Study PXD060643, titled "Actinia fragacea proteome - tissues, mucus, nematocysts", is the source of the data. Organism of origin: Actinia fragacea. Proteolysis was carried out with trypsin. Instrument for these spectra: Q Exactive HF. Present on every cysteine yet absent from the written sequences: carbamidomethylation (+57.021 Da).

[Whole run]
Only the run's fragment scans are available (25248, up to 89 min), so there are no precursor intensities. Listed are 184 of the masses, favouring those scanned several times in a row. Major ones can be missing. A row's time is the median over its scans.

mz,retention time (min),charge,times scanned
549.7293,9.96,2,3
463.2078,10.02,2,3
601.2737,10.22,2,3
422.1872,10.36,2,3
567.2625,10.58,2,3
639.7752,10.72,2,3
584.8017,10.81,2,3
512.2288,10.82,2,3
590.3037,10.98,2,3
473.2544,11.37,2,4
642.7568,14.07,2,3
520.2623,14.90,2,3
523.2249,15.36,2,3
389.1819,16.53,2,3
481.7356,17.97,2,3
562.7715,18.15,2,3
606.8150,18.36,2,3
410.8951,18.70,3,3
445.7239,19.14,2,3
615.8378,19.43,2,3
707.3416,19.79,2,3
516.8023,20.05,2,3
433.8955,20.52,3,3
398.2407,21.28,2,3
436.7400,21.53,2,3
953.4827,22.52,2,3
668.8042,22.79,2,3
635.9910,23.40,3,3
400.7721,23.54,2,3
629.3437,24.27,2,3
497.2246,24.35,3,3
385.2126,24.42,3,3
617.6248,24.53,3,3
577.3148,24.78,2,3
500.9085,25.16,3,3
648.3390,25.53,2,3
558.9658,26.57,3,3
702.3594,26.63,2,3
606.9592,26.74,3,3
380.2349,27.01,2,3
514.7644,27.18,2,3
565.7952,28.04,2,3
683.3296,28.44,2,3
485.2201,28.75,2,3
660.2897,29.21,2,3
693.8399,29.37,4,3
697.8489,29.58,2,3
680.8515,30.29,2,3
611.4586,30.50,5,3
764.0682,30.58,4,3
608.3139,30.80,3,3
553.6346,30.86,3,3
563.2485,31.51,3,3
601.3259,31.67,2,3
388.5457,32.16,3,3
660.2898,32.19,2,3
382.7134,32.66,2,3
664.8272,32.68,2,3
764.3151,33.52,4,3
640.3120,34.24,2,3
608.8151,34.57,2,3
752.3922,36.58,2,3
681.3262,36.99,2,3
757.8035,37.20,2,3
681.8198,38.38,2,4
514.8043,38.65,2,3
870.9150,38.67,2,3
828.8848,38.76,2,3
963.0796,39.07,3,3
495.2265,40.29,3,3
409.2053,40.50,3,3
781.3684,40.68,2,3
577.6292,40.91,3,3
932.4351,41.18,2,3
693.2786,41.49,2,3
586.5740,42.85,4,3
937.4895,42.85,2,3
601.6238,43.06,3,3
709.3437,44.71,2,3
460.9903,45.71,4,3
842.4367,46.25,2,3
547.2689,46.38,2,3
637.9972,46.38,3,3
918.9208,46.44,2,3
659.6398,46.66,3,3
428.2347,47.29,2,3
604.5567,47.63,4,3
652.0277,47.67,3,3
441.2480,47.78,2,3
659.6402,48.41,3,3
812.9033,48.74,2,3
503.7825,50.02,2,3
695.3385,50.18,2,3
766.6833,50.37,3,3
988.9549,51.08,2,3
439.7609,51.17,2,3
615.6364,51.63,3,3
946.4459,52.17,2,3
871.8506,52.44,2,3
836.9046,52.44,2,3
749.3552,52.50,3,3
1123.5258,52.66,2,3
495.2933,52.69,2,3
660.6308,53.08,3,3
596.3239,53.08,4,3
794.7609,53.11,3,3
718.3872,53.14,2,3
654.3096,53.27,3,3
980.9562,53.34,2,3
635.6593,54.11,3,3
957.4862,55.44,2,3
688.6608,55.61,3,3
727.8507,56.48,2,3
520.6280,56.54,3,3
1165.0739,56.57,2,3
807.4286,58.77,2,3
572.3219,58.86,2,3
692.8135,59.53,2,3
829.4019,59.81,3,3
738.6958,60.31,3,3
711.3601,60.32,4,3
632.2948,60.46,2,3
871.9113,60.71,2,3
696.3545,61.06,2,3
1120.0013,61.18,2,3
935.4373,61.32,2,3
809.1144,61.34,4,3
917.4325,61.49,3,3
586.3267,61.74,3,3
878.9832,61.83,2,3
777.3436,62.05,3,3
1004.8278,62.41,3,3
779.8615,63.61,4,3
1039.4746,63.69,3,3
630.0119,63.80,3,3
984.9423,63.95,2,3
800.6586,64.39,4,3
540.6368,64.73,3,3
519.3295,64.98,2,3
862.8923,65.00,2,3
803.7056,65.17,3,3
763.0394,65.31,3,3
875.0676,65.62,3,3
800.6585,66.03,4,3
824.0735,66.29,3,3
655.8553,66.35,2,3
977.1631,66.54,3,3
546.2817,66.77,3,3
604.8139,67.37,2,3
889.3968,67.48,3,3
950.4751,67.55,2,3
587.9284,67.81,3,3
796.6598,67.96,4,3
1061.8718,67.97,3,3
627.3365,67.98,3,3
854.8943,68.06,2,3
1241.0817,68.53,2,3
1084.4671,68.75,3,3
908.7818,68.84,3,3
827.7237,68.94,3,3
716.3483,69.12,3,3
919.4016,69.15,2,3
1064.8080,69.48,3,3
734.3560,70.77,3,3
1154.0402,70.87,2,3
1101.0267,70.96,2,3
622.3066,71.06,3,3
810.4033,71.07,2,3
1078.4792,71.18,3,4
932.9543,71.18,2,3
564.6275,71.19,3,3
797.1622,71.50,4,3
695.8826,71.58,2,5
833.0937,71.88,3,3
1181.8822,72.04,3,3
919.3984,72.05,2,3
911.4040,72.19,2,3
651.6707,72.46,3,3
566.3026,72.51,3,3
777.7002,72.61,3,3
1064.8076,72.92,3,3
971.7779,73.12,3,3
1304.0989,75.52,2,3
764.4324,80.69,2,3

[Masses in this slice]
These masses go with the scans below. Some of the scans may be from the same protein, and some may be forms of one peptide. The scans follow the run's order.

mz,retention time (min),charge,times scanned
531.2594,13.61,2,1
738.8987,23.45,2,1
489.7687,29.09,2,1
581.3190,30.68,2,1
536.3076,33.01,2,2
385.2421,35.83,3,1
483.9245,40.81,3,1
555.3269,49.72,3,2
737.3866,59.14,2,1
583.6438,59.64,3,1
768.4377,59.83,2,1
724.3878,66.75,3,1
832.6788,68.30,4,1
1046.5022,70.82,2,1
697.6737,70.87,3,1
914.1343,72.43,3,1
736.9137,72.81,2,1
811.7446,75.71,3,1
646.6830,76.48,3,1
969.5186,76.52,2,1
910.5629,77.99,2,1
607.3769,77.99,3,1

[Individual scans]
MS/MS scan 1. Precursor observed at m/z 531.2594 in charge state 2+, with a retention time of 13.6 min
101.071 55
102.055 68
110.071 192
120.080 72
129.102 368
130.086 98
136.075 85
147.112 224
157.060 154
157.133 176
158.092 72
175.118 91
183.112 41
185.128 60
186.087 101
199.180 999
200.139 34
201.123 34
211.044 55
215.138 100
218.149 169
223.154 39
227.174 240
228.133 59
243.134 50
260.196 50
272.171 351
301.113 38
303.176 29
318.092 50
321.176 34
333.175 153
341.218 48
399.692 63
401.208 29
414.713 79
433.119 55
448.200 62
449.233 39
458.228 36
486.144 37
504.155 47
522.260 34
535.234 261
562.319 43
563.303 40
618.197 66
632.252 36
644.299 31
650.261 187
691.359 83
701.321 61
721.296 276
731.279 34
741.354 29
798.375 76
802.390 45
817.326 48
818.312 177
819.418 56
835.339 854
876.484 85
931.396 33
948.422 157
Peak identities:
y1-H2O 129.102
y1-NH3 130.086
y1 147.112
NA-CO internal 158.092
NA internal 186.087
a2 199.180
y2-H2O 200.139
y2-NH3 201.123
y2 218.149
b2 227.174
IN internal 228.133
NAD internal 301.113
DSD internal 318.092
y3 333.175
b3 341.218
DSDD internal 433.119
y4 448.200
y5 535.234
y6-H2O 632.252
y6 650.261
y7 721.296
y8-H2O 817.326
y8-NH3 818.312
y8 835.339
y9-NH3 931.396
y9 948.422
Proposed peptide: IINADSDDAK (99%)
Protein: 26S proteasome regulatory subunit 7 (LOC116293885, A0A6P8HXC7, Actinia tenebrosa)

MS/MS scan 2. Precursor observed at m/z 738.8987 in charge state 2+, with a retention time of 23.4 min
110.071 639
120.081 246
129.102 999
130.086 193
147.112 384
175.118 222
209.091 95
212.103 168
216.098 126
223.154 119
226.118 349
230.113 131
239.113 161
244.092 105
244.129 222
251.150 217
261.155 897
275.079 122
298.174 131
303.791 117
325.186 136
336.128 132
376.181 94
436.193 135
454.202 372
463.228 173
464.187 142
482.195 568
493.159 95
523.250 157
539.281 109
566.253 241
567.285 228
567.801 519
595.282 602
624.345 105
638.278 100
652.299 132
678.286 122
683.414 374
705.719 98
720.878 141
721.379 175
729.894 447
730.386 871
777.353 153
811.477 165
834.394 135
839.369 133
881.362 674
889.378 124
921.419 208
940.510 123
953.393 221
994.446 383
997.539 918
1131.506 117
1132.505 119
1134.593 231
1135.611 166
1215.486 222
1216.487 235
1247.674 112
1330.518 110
Peak identities:
imm(H) 110.071
y1 175.118
b2-H2O 212.103
b2 230.113
b3-H2O 325.186
b4-NH3 463.228
y10++ 567.801
y11++ 624.345
y6 683.414
precursor-H2O++ 729.894
precursor-NH3++ 730.386
b7-NH3 777.353
y7 811.477
y8 940.510
y9 997.539
y10 1134.593
y11 1247.674
Proposed peptide: QTLHGEQPLQVAR (99%)
Protein: 26S proteasome regulatory subunit 7 (LOC116293885, A0A6P8HXC7, Actinia tenebrosa)

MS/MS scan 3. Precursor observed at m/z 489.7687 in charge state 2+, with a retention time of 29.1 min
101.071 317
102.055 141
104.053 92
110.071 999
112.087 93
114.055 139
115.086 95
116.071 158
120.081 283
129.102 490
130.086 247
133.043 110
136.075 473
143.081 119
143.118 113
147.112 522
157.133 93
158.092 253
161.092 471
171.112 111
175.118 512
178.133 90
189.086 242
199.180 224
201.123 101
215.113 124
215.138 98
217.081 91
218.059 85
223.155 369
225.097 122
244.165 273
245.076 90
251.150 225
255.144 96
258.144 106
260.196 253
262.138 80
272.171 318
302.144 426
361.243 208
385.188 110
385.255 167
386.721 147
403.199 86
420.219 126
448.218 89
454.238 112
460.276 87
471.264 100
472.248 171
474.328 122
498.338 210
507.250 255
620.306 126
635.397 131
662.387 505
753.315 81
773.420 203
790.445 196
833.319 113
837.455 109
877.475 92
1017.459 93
Peak identities:
imm(Q) 101.071
imm(M) 104.053
y1-H2O 129.102
y1-NH3 130.086
y1 147.112
a2 161.092
b2 189.086
y2 260.196
y3 361.243
y7-H2O++ 386.721
GMLT internal 403.199
y4 474.328
y6 662.387
y7-NH3 773.420
y7 790.445
y8 877.475
Proposed peptide: TSQGMLTIK (99%)
Protein: Eukaryotic translation initiation factor 3 subunit H (LOC116293583, A0A6P8HWD1, Actinia tenebrosa)

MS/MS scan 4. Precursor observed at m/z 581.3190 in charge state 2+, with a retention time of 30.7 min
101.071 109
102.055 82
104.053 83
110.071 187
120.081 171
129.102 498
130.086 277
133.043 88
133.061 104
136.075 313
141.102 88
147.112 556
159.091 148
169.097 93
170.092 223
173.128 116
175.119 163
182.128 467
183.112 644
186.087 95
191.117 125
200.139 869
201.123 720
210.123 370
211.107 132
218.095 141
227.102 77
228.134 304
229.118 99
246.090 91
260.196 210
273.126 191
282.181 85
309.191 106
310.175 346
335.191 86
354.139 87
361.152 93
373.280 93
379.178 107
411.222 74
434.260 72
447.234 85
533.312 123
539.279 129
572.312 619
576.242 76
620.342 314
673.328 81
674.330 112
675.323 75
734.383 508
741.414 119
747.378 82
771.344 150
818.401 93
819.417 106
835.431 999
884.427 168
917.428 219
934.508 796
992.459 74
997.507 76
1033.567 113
Peak identities:
a1 101.071
y1-H2O 129.102
y1-NH3 130.086
imm(C(cam)) 133.043
y1 147.112
VT-CO internal 173.128
VT-H2O internal 183.112
a2 200.139
VT internal 201.123
b2-H2O 210.123
b2-NH3 211.107
b2 228.134
y2 260.196
b3-H2O 309.191
b3-NH3 310.175
SCL internal 361.152
y3 373.280
b4-NH3 411.222
y4 533.312
precursor-H2O++ 572.312
y5 620.342
y6 734.383
b7-H2O 771.344
y7-NH3 818.401
y7 835.431
b8-H2O 884.427
y8 934.508
b9-H2O 997.507
y9 1033.567
Proposed peptide: QVVTNSCLLK (99%)
Protein: type I protein arginine methyltransferase (LOC116297271, A0A6P8I9K1, Actinia tenebrosa)

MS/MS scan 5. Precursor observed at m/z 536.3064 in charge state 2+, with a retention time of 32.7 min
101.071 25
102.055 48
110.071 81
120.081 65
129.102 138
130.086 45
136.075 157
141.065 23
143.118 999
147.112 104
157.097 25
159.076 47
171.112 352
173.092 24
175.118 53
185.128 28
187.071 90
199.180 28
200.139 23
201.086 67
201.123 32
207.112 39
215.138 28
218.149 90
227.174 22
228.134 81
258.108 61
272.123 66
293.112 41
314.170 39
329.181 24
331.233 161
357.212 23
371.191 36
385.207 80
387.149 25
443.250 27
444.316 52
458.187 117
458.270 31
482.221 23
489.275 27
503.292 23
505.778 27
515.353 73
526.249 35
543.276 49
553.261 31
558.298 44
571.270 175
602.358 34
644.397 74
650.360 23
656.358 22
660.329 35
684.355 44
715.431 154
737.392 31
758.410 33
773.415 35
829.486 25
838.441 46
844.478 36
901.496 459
Peak identities:
imm(E) 102.055
y1-H2O 129.102
y1-NH3 130.086
a2 143.118
y1 147.112
VG internal 157.097
GE-CO internal 159.076
b2 171.112
EA-CO internal 173.092
AI internal 185.128
GE internal 187.071
II-CO internal 199.180
a3 200.139
EA internal 201.086
y2-NH3 201.123
y2 218.149
II internal 227.174
b3 228.134
GEA internal 258.108
AEA internal 272.123
EAI internal 314.170
y3 331.233
AEAI internal 385.207
GEAE internal 387.149
y4 444.316
y5 515.353
y6 644.397
y7 715.431
y8 844.478
y9 901.496
Proposed peptide: AVGEAEAIIAK (99%)
Protein: Stomatin-like protein 2, mitochondrial (LOC116297468, A0A6P8IA31, Actinia tenebrosa)

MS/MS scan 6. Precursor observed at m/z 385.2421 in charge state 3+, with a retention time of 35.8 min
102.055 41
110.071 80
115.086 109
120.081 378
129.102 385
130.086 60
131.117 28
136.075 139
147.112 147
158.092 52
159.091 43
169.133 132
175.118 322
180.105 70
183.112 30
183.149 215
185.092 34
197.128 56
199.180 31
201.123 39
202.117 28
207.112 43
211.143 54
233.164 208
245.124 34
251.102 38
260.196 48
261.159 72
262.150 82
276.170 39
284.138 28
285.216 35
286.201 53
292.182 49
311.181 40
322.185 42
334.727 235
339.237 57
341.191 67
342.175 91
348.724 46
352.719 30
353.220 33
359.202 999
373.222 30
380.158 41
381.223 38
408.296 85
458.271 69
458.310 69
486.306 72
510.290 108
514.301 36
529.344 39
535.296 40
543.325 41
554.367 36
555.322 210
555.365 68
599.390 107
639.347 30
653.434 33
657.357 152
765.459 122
Peak identities:
imm(F) 120.081
y1-NH3 158.092
PV-CO internal 169.133
y1 175.118
y3++ 180.105
PI-CO internal 183.149
PS internal 185.092
PV internal 197.128
PI internal 211.143
a2 233.164
y2-NH3 245.124
b2 261.159
y2 262.150
FK internal 276.170
KPI internal 339.237
y3-H2O 341.191
y3-NH3 342.175
b6++ 348.724
y3 359.202
FKP internal 373.222
y4 458.271
a4 458.310
b4 486.306
y5 555.322
b5 599.390
y7 765.459
Proposed peptide: IFKPIPVPSR (99%)
Protein: Eukaryotic translation initiation factor 3 subunit H (LOC116293583, A0A6P8HWD1, Actinia tenebrosa)

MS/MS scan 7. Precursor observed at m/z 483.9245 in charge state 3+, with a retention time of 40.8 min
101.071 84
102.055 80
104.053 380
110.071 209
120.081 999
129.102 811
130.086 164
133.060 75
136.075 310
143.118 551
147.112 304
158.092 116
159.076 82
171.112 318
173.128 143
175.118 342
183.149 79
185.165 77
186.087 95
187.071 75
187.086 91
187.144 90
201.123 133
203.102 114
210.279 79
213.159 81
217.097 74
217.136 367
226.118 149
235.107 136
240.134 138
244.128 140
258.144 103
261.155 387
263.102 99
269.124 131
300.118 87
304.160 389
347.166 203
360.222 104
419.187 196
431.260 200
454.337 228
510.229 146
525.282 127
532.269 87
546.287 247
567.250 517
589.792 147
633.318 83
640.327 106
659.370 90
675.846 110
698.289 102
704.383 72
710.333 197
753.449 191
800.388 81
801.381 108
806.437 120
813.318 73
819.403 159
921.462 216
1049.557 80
Peak identities:
imm(E) 102.055
imm(F) 120.081
y1-H2O 129.102
y1-NH3 130.086
a2 143.118
y1 147.112
b2 171.112
y2-NH3 244.128
y2 261.155
y3 360.222
y4 431.260
y9++ 525.282
y5 546.287
y11++ 640.327
y6 659.370
y12++ 675.846
y7 806.437
y8 921.462
y9 1049.557
Proposed peptide: VATEKDFLDAVNK (99%)
Protein: 26S proteasome regulatory subunit 7 (LOC116293885, A0A6P8HXC7, Actinia tenebrosa)
Likely interfering peptide: KLVIPSDMGYGDR (3+), giving y1 175.118, y3 347.166, b4 454.337, y4 510.229, y5 567.250, y6 698.289, b7 753.449, y7 813.318

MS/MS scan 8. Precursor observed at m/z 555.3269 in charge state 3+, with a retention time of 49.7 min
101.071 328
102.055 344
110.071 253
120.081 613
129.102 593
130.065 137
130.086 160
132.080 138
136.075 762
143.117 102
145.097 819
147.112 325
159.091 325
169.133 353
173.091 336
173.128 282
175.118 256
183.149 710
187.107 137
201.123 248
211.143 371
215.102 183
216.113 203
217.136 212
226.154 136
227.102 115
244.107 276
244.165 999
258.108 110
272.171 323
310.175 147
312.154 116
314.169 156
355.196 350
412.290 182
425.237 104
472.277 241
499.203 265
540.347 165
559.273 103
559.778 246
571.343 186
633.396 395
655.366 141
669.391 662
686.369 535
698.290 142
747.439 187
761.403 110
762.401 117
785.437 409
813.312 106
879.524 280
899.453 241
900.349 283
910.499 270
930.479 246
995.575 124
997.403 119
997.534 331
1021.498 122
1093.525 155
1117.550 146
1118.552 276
Peak identities:
imm(Q) 101.071
imm(E) 102.055
y1-H2O 129.102
y1-NH3 130.086
y1 147.112
y3++ 187.107
b2-NH3 211.143
y2-H2O 226.154
y2 244.165
VDV internal 314.169
y3-H2O 355.196
b4 412.290
PLVD internal 425.237
y4 472.277
b5 540.347
y5 571.343
b6 669.391
y6 686.369
y7 785.437
b8 879.524
y9 995.575
Proposed peptide: KVAIQEPLVDVVEPK (99%)
Protein: type I protein arginine methyltransferase (LOC116297271, A0A6P8I9K1, Actinia tenebrosa)

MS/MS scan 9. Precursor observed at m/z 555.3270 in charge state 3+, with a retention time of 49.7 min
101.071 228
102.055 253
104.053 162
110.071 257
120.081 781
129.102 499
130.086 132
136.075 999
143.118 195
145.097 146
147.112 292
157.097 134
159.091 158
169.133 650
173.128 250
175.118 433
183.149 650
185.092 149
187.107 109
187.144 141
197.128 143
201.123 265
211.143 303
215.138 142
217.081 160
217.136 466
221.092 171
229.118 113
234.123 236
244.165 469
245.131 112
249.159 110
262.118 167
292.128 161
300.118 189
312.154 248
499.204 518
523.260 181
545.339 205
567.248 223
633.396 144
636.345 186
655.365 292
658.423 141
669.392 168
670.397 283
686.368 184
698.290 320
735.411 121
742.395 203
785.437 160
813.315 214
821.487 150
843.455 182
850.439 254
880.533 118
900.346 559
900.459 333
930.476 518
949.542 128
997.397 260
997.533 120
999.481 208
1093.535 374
Same precursor as scan 8 and at about the same time. The peaks in common include that scan's b6, y1, y2, y3++, y6 and y7.
Peak identities:
imm(Q) 101.071
imm(E) 102.055
y1-H2O 129.102
y1-NH3 130.086
y1 147.112
y3++ 187.107
b2-NH3 211.143
y2 244.165
b6 669.392
y6 686.368
y7 785.437
Proposed peptide: KVAIQEPLVDVVEPK (90%)
Protein: type I protein arginine methyltransferase (LOC116297271, A0A6P8I9K1, Actinia tenebrosa)

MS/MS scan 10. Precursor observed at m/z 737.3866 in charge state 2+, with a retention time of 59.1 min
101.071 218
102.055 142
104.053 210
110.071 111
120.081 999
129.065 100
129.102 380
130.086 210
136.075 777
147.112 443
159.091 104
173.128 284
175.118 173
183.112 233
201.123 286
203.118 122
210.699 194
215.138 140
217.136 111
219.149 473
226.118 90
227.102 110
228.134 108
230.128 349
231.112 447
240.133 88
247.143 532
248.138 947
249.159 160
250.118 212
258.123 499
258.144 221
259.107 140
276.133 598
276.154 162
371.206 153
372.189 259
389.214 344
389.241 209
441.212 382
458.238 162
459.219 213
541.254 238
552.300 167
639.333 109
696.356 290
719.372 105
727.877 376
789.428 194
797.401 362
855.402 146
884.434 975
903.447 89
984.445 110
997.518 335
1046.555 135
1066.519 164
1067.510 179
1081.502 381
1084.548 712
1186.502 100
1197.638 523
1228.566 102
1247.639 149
Peak identities:
a1 101.071
imm(E) 102.055
imm(F) 120.081
y1-H2O 129.102
y1-NH3 130.086
imm(Y) 136.075
y1 147.112
LS-CO internal 173.128
LS-H2O internal 183.112
LS internal 201.123
a2 248.138
b2-H2O 258.123
y2-H2O 258.144
b2-NH3 259.107
b2 276.133
y2 276.154
b3-H2O 371.206
b3-NH3 372.189
b3 389.214
y3 389.241
b4-H2O 458.238
b4-NH3 459.219
y4 552.300
y5 639.333
y6 696.356
precursor-H2O++ 727.877
y7 797.401
y8 884.434
b9-H2O 903.447
y9 997.518
b10-H2O 1066.519
b10-NH3 1067.510
Proposed peptide: QFLSLSTGSYLEK selected as M+1 (99%)
Protein: Eukaryotic translation initiation factor 3 subunit H (LOC116293583, A0A6P8HWD1, Actinia tenebrosa)

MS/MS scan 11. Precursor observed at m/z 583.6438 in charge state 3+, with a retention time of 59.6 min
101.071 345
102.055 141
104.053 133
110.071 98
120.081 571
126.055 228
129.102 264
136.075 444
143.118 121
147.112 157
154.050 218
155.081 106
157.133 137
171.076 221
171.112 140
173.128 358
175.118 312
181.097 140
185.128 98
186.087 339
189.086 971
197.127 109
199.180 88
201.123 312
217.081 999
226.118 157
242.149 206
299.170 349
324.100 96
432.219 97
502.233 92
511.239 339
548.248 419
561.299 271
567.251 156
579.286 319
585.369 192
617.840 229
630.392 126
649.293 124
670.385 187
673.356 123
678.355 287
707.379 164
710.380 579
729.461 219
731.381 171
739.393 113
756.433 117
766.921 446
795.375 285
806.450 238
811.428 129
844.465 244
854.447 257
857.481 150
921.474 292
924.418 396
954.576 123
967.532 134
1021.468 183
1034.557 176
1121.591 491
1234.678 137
Peak identities:
imm(Q) 101.071
imm(E) 102.055
imm(F) 120.081
LG-CO internal 143.118
LG internal 171.112
IS-CO internal 173.128
y1 175.118
GQ internal 186.087
a2 189.086
IS internal 201.123
b2 217.081
QI internal 242.149
LGQ internal 299.170
y3 432.219
y9++ 561.299
y4 579.286
y10++ 617.840
y11-NH3++ 673.356
y5 678.355
y12++ 710.380
y13++ 766.921
y6 806.450
y7 921.474
y8 1034.557
y9 1121.591
y10 1234.678
Proposed peptide: SELGQISLDKVFQER (99%)
Protein: Stomatin-like protein 2, mitochondrial (LOC116297468, A0A6P8IA31, Actinia tenebrosa)

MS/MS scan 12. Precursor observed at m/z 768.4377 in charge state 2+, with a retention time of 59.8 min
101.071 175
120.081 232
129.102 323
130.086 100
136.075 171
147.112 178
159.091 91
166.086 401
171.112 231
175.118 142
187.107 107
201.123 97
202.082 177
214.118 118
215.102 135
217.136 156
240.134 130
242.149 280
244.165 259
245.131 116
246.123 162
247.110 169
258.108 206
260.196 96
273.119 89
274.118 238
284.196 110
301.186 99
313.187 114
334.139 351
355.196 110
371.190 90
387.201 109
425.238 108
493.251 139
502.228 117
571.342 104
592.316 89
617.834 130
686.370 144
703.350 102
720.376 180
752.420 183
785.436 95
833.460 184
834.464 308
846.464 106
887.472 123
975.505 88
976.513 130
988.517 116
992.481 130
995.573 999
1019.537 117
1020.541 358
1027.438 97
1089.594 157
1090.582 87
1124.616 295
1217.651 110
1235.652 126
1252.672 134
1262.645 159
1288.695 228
Relative to scan 8, the neutral mass is about 128.10 Da lighter. The peaks in common include that scan's y1, y2, y5, y6, y7 and y9. Shifted by that mass: scan 8's b4 to 284.196 (b3 here).
Peak identities:
imm(Q) 101.071
y1-H2O 129.102
y1-NH3 130.086
y1 147.112
b2 171.112
y2 244.165
b3 284.196
AIQ internal 313.187
y3-H2O 355.196
IQE internal 371.190
PLVD internal 425.238
y5 571.342
y11-H2O++ 617.834
y6 686.370
y7 785.436
y9 995.573
y10 1124.616
y11-NH3 1235.652
y11 1252.672
Proposed peptide: VAIQEPLVDVVEPK (99%)
Protein: type I protein arginine methyltransferase (LOC116297271, A0A6P8I9K1, Actinia tenebrosa)

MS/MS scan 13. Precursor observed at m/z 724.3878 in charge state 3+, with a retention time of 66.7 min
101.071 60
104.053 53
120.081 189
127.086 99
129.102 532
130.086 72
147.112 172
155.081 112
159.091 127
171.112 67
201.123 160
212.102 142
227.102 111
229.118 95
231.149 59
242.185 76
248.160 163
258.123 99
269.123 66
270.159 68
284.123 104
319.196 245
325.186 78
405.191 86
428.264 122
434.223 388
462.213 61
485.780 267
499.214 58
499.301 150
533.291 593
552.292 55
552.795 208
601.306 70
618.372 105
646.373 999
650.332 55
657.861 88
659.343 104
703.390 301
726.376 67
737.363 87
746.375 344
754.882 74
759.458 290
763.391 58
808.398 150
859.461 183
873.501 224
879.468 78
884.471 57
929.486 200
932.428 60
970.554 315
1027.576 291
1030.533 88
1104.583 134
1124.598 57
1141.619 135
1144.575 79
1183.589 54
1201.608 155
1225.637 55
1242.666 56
Peak identities: none
Proposed peptide: unknown

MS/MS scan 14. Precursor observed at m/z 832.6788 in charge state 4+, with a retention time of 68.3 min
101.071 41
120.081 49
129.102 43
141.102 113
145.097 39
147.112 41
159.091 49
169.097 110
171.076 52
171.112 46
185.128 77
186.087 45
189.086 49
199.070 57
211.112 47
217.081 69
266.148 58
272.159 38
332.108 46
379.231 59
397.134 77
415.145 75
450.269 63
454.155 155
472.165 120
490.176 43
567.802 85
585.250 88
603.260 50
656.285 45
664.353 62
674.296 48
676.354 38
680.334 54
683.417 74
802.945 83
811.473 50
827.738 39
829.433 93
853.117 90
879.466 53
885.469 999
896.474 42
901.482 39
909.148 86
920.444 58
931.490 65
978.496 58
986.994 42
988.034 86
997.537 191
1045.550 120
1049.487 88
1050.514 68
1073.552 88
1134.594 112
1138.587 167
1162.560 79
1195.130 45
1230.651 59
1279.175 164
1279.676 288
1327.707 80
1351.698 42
Against scan 2, this peptide measures about 1850.90 Da heavier. Recurring here: scan 2's y6, y7, y9, y10 and y10++.
Peak identities:
imm(Q) 101.071
AP-CO internal 141.102
imm(W) 159.091
AP internal 169.097
GL internal 171.112
LA internal 185.128
a2 189.086
b2-H2O 199.070
b2 217.081
APP internal 266.148
TGL internal 272.159
b3 332.108
LAPP internal 379.231
b4-H2O 415.145
b5-H2O 472.165
b5 490.176
y10++ 567.802
b6-H2O 585.250
b6 603.260
b7-H2O 656.285
b7 674.296
PPALWD internal 680.334
y6 683.417
y14++ 802.945
y7 811.473
y23+++ 853.117
y24+++ 885.469
y25+++ 909.148
y17++ 931.490
y18++ 988.034
y9 997.537
y19++ 1045.550
y10 1134.594
y20++ 1138.587
y21++ 1195.130
y22++ 1230.651
y23++ 1279.175
y23++ iso1 1279.676
y24++ 1327.707
Proposed peptide: ESDTGLAPPALWDLAADKQTLHGEQPLQVAR (99%)
Protein: 26S proteasome regulatory subunit 7 (LOC116293885, A0A6P8HXC7, Actinia tenebrosa)

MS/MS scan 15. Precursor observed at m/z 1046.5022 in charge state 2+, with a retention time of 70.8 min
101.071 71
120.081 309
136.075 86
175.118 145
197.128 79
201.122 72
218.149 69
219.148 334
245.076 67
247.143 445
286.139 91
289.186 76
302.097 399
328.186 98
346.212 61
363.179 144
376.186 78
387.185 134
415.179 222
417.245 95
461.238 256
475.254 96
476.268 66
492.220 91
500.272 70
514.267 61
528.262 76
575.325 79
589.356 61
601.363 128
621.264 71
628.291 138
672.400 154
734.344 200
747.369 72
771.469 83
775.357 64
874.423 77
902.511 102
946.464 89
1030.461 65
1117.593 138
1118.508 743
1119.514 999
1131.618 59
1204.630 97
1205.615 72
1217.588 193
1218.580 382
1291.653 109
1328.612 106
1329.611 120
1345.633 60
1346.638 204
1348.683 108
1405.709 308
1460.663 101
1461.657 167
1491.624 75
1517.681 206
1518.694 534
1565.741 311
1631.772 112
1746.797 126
Peak identities:
imm(Q) 101.071
imm(F) 120.081
y1 175.118
a2 219.148
b2 247.143
DLG internal 286.139
VDL internal 328.186
b3 346.212
y3 363.179
b4 461.238
y4 492.220
y5 621.264
y6 734.344
b8 874.423
y10 1118.508
y10 iso1 1119.514
y11 1217.588
y12-NH3 1328.612
y12-NH3 iso1 1329.611
y12 1345.633
y12 iso1 1346.638
y13 1460.663
y13 iso1 1461.657
y14 1517.681
y14 iso1 1518.694
Proposed peptide: FVVDLGDQVAPTDIEEGMR selected as M+1 (90%)
Protein: 26S proteasome regulatory subunit 7 (LOC116293885, A0A6P8HXC7, Actinia tenebrosa)

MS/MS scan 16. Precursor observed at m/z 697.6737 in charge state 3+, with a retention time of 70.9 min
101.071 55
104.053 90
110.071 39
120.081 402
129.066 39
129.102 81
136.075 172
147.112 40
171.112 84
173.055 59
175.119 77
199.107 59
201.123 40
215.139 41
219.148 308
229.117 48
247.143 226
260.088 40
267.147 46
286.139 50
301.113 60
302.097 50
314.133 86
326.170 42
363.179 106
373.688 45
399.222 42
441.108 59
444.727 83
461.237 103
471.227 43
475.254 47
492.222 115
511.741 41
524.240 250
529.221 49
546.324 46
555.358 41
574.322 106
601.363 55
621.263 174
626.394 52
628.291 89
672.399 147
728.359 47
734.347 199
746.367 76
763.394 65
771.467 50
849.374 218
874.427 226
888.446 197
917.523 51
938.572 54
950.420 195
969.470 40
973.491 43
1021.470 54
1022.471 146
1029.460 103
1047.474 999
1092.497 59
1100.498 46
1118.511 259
Peak identities:
imm(Q) 101.071
imm(M) 104.053
imm(F) 120.081
LG internal 171.112
GD internal 173.055
y1 175.119
PT internal 199.107
DL-CO internal 201.123
a2 219.148
DL internal 229.117
b2 247.143
DLG internal 286.139
GDQ internal 301.113
PTD internal 314.133
y3 363.179
b4 461.237
y4 492.222
y9++ 524.240
a5 546.324
b5 574.322
y5 621.263
b7-H2O 728.359
y6 734.347
b7 746.367
y7 849.374
b8 874.427
y8 950.420
b9 973.491
y9-H2O 1029.460
y9 1047.474
y10-H2O 1100.498
y10 1118.511
Proposed peptide: FVVDLGDQVAPTDIEEGMR (99%)
Protein: 26S proteasome regulatory subunit 7 (LOC116293885, A0A6P8HXC7, Actinia tenebrosa)

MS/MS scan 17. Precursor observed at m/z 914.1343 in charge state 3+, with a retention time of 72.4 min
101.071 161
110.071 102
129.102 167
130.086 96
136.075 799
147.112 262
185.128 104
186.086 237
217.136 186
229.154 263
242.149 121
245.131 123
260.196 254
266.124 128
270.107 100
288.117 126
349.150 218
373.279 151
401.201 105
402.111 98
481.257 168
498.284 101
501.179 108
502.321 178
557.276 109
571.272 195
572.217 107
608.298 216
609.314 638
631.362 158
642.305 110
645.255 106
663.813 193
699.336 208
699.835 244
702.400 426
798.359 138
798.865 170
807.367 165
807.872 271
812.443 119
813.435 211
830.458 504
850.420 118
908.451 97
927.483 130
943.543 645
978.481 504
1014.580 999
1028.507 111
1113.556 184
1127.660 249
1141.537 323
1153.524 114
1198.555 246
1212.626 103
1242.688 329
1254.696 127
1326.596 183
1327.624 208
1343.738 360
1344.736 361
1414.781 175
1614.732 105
Peak identities:
imm(Q) 101.071
imm(H) 110.071
y1-H2O 129.102
y1-NH3 130.086
imm(Y) 136.075
y1 147.112
IA internal 185.128
GQ internal 186.086
a2 217.136
IQ internal 242.149
b2 245.131
y2 260.196
HQ internal 266.124
ATD-H2O internal 270.107
ATD internal 288.117
YGQ internal 349.150
y3 373.279
ATDI internal 401.201
b4 481.257
y4 502.321
b11++ 571.272
b5 609.314
y5 631.362
b13++ 663.813
b14++ 699.336
b14++ iso1 699.835
y6 702.400
b16-H2O++ 798.359
b16-H2O++ iso1 798.865
b16++ 807.367
b16++ iso1 807.872
y7-H2O 812.443
y7-NH3 813.435
y7 830.458
b8 850.420
precursor-NH3+++ 908.451
y8 943.543
b10 978.481
y9 1014.580
y10 1127.660
b11 1141.537
b12 1198.555
y11 1242.688
y12 1343.738
y12 iso1 1344.736
y13 1414.781
Proposed peptide: IMVHQPSGGAYGQATDIAIQAEEILK (99%)
Protein: ATP-dependent Clp protease proteolytic subunit (LOC116299138, A0A6P8I8R2, Actinia tenebrosa)

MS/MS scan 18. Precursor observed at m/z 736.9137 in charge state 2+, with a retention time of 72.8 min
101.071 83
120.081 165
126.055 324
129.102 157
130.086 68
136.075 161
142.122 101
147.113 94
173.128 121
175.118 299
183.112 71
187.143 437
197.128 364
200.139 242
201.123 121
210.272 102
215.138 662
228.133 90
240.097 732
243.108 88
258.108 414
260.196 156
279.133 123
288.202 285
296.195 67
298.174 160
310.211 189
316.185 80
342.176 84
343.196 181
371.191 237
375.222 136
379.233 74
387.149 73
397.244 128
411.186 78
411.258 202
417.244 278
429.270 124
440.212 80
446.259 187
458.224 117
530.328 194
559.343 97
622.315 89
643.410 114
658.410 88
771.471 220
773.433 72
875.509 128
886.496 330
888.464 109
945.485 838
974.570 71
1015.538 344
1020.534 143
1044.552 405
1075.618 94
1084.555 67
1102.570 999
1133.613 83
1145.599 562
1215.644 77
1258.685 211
Peak identities:
y1-H2O 129.102
y1-NH3 130.086
y1 147.113
a2 187.143
b2-H2O 197.128
b2 215.138
y2 260.196
TIT-H2O internal 298.174
b3-H2O 310.211
TIT internal 316.185
y3 375.222
VGDD internal 387.149
b4-H2O 411.258
b4 429.270
y4 446.259
y5 559.343
y6 658.410
y7 773.433
y8 888.464
y9 945.485
y10 1044.552
y11 1145.599
y12 1258.685
Proposed peptide: ITITVGDDVLADLK (99%)
Protein: Epoxide hydrolase 1-like (LOC116306879, A0A6P8IZD5, Actinia tenebrosa)

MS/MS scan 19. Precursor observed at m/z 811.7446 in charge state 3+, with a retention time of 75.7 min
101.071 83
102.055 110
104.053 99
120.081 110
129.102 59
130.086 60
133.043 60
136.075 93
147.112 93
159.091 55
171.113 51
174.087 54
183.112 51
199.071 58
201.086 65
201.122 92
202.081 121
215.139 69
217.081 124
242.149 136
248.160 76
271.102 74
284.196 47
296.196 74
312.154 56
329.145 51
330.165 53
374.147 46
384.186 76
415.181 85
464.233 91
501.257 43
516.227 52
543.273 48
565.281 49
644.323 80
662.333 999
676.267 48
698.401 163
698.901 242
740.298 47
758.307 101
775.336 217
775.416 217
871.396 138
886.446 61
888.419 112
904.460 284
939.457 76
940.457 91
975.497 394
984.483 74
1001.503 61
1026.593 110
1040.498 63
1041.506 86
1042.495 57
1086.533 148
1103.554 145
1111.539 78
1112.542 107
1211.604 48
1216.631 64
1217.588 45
Peak identities:
imm(Q) 101.071
imm(E) 102.055
y1-H2O 129.102
y1-NH3 130.086
imm(C(cam)) 133.043
y1 147.112
a2 174.087
SL-H2O internal 183.112
SE-H2O internal 199.071
AE internal 201.086
SL internal 201.122
b2 202.081
SE internal 217.081
LQ internal 242.149
y2 248.160
b3-H2O 271.102
LSE-H2O internal 312.154
QAE internal 329.145
LSE internal 330.165
CNV internal 374.147
b4-H2O 384.186
PTSE internal 415.181
y4 464.233
PTSET internal 516.227
y10-H2O++ 543.273
y5 565.281
y6-H2O 644.323
y6 662.333
b6 676.267
b7-NH3 758.307
b7 775.336
y7 775.416
b8-NH3 871.396
y8-H2O 886.446
b8 888.419
y8 904.460
y9 975.497
b9-NH3 984.483
b9 1001.503
y10-NH3 1086.533
y10 1103.554
y11 1216.631
b11 1217.588
Proposed peptide: NSSLCNVLLSELQAEIPTSETK (99%)
Protein: Eukaryotic translation initiation factor 3 subunit H (LOC116293583, A0A6P8HWD1, Actinia tenebrosa)

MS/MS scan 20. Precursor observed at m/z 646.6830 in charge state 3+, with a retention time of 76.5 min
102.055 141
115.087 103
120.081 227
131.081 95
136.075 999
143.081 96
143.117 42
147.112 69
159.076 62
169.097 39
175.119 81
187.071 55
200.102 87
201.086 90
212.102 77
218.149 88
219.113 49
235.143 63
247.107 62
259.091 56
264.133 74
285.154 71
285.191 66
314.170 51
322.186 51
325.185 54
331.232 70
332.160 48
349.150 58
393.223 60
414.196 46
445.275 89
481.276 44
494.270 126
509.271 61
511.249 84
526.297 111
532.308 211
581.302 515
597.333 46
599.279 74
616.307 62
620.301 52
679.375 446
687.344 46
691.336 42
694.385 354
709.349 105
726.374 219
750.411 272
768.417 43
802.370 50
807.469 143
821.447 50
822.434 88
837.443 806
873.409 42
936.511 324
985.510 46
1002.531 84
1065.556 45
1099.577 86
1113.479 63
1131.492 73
Peak identities:
imm(E) 102.055
a2 115.087
imm(F) 120.081
SA-CO internal 131.081
imm(Y) 136.075
b2 143.081
y1 147.112
SA internal 159.076
b3 200.102
AE internal 201.086
y2 218.149
AF internal 219.113
GLN internal 285.154
AEL internal 314.170
y3 331.232
FSN internal 349.150
NVAE internal 414.196
y4 445.275
b6-NH3 509.271
b6 526.297
y5 532.308
b7 597.333
y6 679.375
b8-NH3 709.349
b8 726.374
y7 750.411
b9-H2O 821.447
b9-NH3 822.434
y8 837.443
y9 936.511
b10 1002.531
y10 1099.577
Proposed peptide: AAGLNVAELYVSAFSNLAK (99%)
Protein: Stomatin-like protein 2, mitochondrial (LOC116297468, A0A6P8IA31, Actinia tenebrosa)
Likely interfering peptide: QYPNIADAEELLSTAFR (3+), giving y1 175.119, y2 322.186, y3 393.223, y4 494.270, y5 581.302, b5 616.307, b6 687.344, y6 694.385, b7 802.370, y7 807.469, b8 873.409, y9 1065.556, b10 1131.492

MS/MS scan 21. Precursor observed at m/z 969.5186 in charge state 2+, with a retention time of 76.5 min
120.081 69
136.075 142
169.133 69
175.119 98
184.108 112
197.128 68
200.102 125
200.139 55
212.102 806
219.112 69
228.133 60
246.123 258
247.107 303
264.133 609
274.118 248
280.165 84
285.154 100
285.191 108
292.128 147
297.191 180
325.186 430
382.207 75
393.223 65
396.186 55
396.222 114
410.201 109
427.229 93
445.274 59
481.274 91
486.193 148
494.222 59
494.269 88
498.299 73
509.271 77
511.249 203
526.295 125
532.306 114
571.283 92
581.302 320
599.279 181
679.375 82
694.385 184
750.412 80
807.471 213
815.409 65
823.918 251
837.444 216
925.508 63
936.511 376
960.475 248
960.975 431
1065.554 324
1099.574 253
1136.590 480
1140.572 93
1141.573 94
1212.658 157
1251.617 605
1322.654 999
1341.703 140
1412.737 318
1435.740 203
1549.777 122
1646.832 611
Same neutral mass as scan 20, in a different charge state and at about the same time. Shared peaks include that scan's b6, y4, y5, y6, y7, y8, y9 and y10.
Peak identities:
imm(F) 120.081
imm(Y) 136.075
b3 200.102
y2-H2O 200.139
b5-NH3 410.201
b5 427.229
y4 445.274
a6 498.299
b6-NH3 509.271
b6 526.295
y5 532.306
y6 679.375
y7 750.412
y8 837.444
y9 936.511
y10 1099.574
y11 1212.658
y12 1341.703
y13 1412.737
Proposed peptide: AAGLNVAELYVSAFSNLAK (99%)
Protein: Stomatin-like protein 2, mitochondrial (LOC116297468, A0A6P8IA31, Actinia tenebrosa)
Likely interfering peptide: QYPNIADAEELLSTAFR (2+), giving y1 175.119, b2 292.128, y3 393.223, y4 494.269, y5 581.302, y6 694.385, y7 807.471, y9 1065.554, y10 1136.590, y11 1251.617, y12 1322.654, y13 1435.740, y14 1549.777, y15 1646.832

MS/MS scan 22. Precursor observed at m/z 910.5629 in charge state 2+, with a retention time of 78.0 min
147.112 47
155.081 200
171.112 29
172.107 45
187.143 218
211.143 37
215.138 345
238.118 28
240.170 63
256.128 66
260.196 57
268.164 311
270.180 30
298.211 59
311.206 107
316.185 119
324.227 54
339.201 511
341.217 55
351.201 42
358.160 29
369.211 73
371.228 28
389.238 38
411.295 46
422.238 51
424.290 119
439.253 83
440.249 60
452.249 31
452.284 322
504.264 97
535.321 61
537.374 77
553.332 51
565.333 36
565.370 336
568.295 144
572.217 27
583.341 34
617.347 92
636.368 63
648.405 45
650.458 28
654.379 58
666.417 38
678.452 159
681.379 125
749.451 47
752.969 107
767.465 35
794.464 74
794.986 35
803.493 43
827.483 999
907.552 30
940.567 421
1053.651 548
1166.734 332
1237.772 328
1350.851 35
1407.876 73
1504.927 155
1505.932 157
Peak identities:
y1 147.112
PG internal 155.081
GL internal 171.112
a2 187.143
IP internal 211.143
b2 215.138
TPG-H2O internal 238.118
TPG internal 256.128
y2 260.196
PGL internal 268.164
LAI internal 298.211
b3 316.185
LIP internal 324.227
PGLA internal 339.201
IDE internal 358.160
LTPG internal 369.211
y3-H2O 371.228
y3 389.238
LAIL internal 411.295
PIID internal 439.253
b5-H2O 452.249
PGLAI internal 452.284
y4 504.264
b6-H2O 565.333
PGLAIL internal 565.370
PIIDE internal 568.295
b6 583.341
y5 617.347
b7-H2O 636.368
b7 654.379
PIIDEI internal 681.379
b8-H2O 749.451
y14++ 752.969
b8 767.465
y15-NH3++ 794.986
y15++ 803.493
y7 827.483
y8 940.567
y9 1053.651
y10 1166.734
y11 1237.772
y12 1350.851
y13 1407.876
y14 1504.927
y14 iso1 1505.932
Proposed peptide: TLTPGLAILIPIIDEIK (99%)
Protein: Stomatin-like protein 2, mitochondrial (LOC116297468, A0A6P8IA31, Actinia tenebrosa)

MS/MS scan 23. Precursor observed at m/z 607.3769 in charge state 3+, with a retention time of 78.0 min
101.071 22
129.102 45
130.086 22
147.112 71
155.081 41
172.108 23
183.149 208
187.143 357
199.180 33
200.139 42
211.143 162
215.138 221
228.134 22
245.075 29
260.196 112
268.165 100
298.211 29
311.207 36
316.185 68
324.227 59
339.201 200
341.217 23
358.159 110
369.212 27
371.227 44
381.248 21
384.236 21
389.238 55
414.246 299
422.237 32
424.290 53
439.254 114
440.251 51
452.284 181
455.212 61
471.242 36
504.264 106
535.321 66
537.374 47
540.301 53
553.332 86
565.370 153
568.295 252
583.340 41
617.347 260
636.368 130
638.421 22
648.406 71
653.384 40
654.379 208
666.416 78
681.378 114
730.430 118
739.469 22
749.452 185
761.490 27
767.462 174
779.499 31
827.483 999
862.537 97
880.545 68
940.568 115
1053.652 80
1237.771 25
Same neutral mass as scan 22, in a different charge state and at about the same time. Shared peaks include scan 22's y2, y3, y4, y5, y7, y8, y9 and y11.
Peak identities:
y1-H2O 129.102
y1-NH3 130.086
y1 147.112
PG internal 155.081
IP-CO internal 183.149
a2 187.143
IP internal 211.143
b2 215.138
DE internal 245.075
y2 260.196
PGL internal 268.165
LAI internal 298.211
b3 316.185
LIP internal 324.227
PGLA internal 339.201
IDE internal 358.159
LTPG internal 369.212
y3-H2O 371.227
y3 389.238
y7++ 414.246
PIID internal 439.254
PGLAI internal 452.284
IIDE internal 471.242
y4 504.264
PGLAIL internal 565.370
PIIDE internal 568.295
b6 583.340
y5 617.347
b7-H2O 636.368
b7 654.379
PIIDEI internal 681.378
y6 730.430
a8 739.469
b8-H2O 749.452
b8 767.462
y7 827.483
b9-H2O 862.537
b9 880.545
y8 940.568
y9 1053.652
y11 1237.771
Proposed peptide: TLTPGLAILIPIIDEIK (99%)
Protein: Stomatin-like protein 2, mitochondrial (LOC116297468, A0A6P8IA31, Actinia tenebrosa)

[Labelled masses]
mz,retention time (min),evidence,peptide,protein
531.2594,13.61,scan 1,IINADSDDAK,26S proteasome regulatory subunit 7 (A0A6P8HXC7)
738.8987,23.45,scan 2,QTLHGEQPLQVAR,26S proteasome regulatory subunit 7 (A0A6P8HXC7)
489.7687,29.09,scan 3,TSQGMLTIK,Eukaryotic translation initiation factor 3 subunit H (A0A6P8HWD1)
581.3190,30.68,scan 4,QVVTNSCLLK,type I protein arginine methyltransferase (A0A6P8I9K1)
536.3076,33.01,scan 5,AVGEAEAIIAK,"Stomatin-like protein 2, mitochondrial (A0A6P8IA31)"
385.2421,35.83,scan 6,IFKPIPVPSR,Eukaryotic translation initiation factor 3 subunit H (A0A6P8HWD1)
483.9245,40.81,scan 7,VATEKDFLDAVNK,26S proteasome regulatory subunit 7 (A0A6P8HXC7)
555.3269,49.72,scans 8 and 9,KVAIQEPLVDVVEPK,type I protein arginine methyltransferase (A0A6P8I9K1)
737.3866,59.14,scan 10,QFLSLSTGSYLEK selected as M+1,Eukaryotic translation initiation factor 3 subunit H (A0A6P8HWD1)
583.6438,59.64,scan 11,SELGQISLDKVFQER,"Stomatin-like protein 2, mitochondrial (A0A6P8IA31)"
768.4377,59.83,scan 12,VAIQEPLVDVVEPK,type I protein arginine methyltransferase (A0A6P8I9K1)
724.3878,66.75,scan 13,unknown,-
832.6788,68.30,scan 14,ESDTGLAPPALWDLAADKQTLHGEQPLQVAR,26S proteasome regulatory subunit 7 (A0A6P8HXC7)
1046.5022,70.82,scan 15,FVVDLGDQVAPTDIEEGMR selected as M+1,26S proteasome regulatory subunit 7 (A0A6P8HXC7)
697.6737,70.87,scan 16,FVVDLGDQVAPTDIEEGMR,26S proteasome regulatory subunit 7 (A0A6P8HXC7)
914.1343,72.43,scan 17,IMVHQPSGGAYGQATDIAIQAEEILK,ATP-dependent Clp protease proteolytic subunit (A0A6P8I8R2)
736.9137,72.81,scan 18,ITITVGDDVLADLK,Epoxide hydrolase 1-like (A0A6P8IZD5)
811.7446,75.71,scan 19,NSSLCNVLLSELQAEIPTSETK,Eukaryotic translation initiation factor 3 subunit H (A0A6P8HWD1)
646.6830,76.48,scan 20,AAGLNVAELYVSAFSNLAK,"Stomatin-like protein 2, mitochondrial (A0A6P8IA31)"
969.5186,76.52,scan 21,AAGLNVAELYVSAFSNLAK,"Stomatin-like protein 2, mitochondrial (A0A6P8IA31)"
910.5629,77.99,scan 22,TLTPGLAILIPIIDEIK,"Stomatin-like protein 2, mitochondrial (A0A6P8IA31)"
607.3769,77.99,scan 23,TLTPGLAILIPIIDEIK,"Stomatin-like protein 2, mitochondrial (A0A6P8IA31)"

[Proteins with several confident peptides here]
- Scans 1, 2, 7, 14, 15 and 16: 5 peptides of 26S proteasome regulatory subunit 7 (LOC116293885, A0A6P8HXC7, Actinia tenebrosa). These scans cover residues 68-98, 102-111, 122-140 and 404-416 of its 434 residues.
- Scans 3, 6, 10 and 19: 4 peptides of Eukaryotic translation initiation factor 3 subunit H (LOC116293583, A0A6P8HWD1, Actinia tenebrosa). These scans cover residues 138-146, 188-222 and 285-294 of its 332 residues.
- Scans 4, 8, 9 and 12: 3 peptides of type I protein arginine methyltransferase (LOC116297271, A0A6P8I9K1, Actinia tenebrosa). These scans cover residues 240-264 of its 382 residues.
- Scans 5, 11, 20, 21, 22 and 23: 4 peptides of Stomatin-like protein 2, mitochondrial (LOC116297468, A0A6P8IA31, Actinia tenebrosa). These scans cover residues 69-85, 147-161, 251-261 and 284-302 of its 413 residues.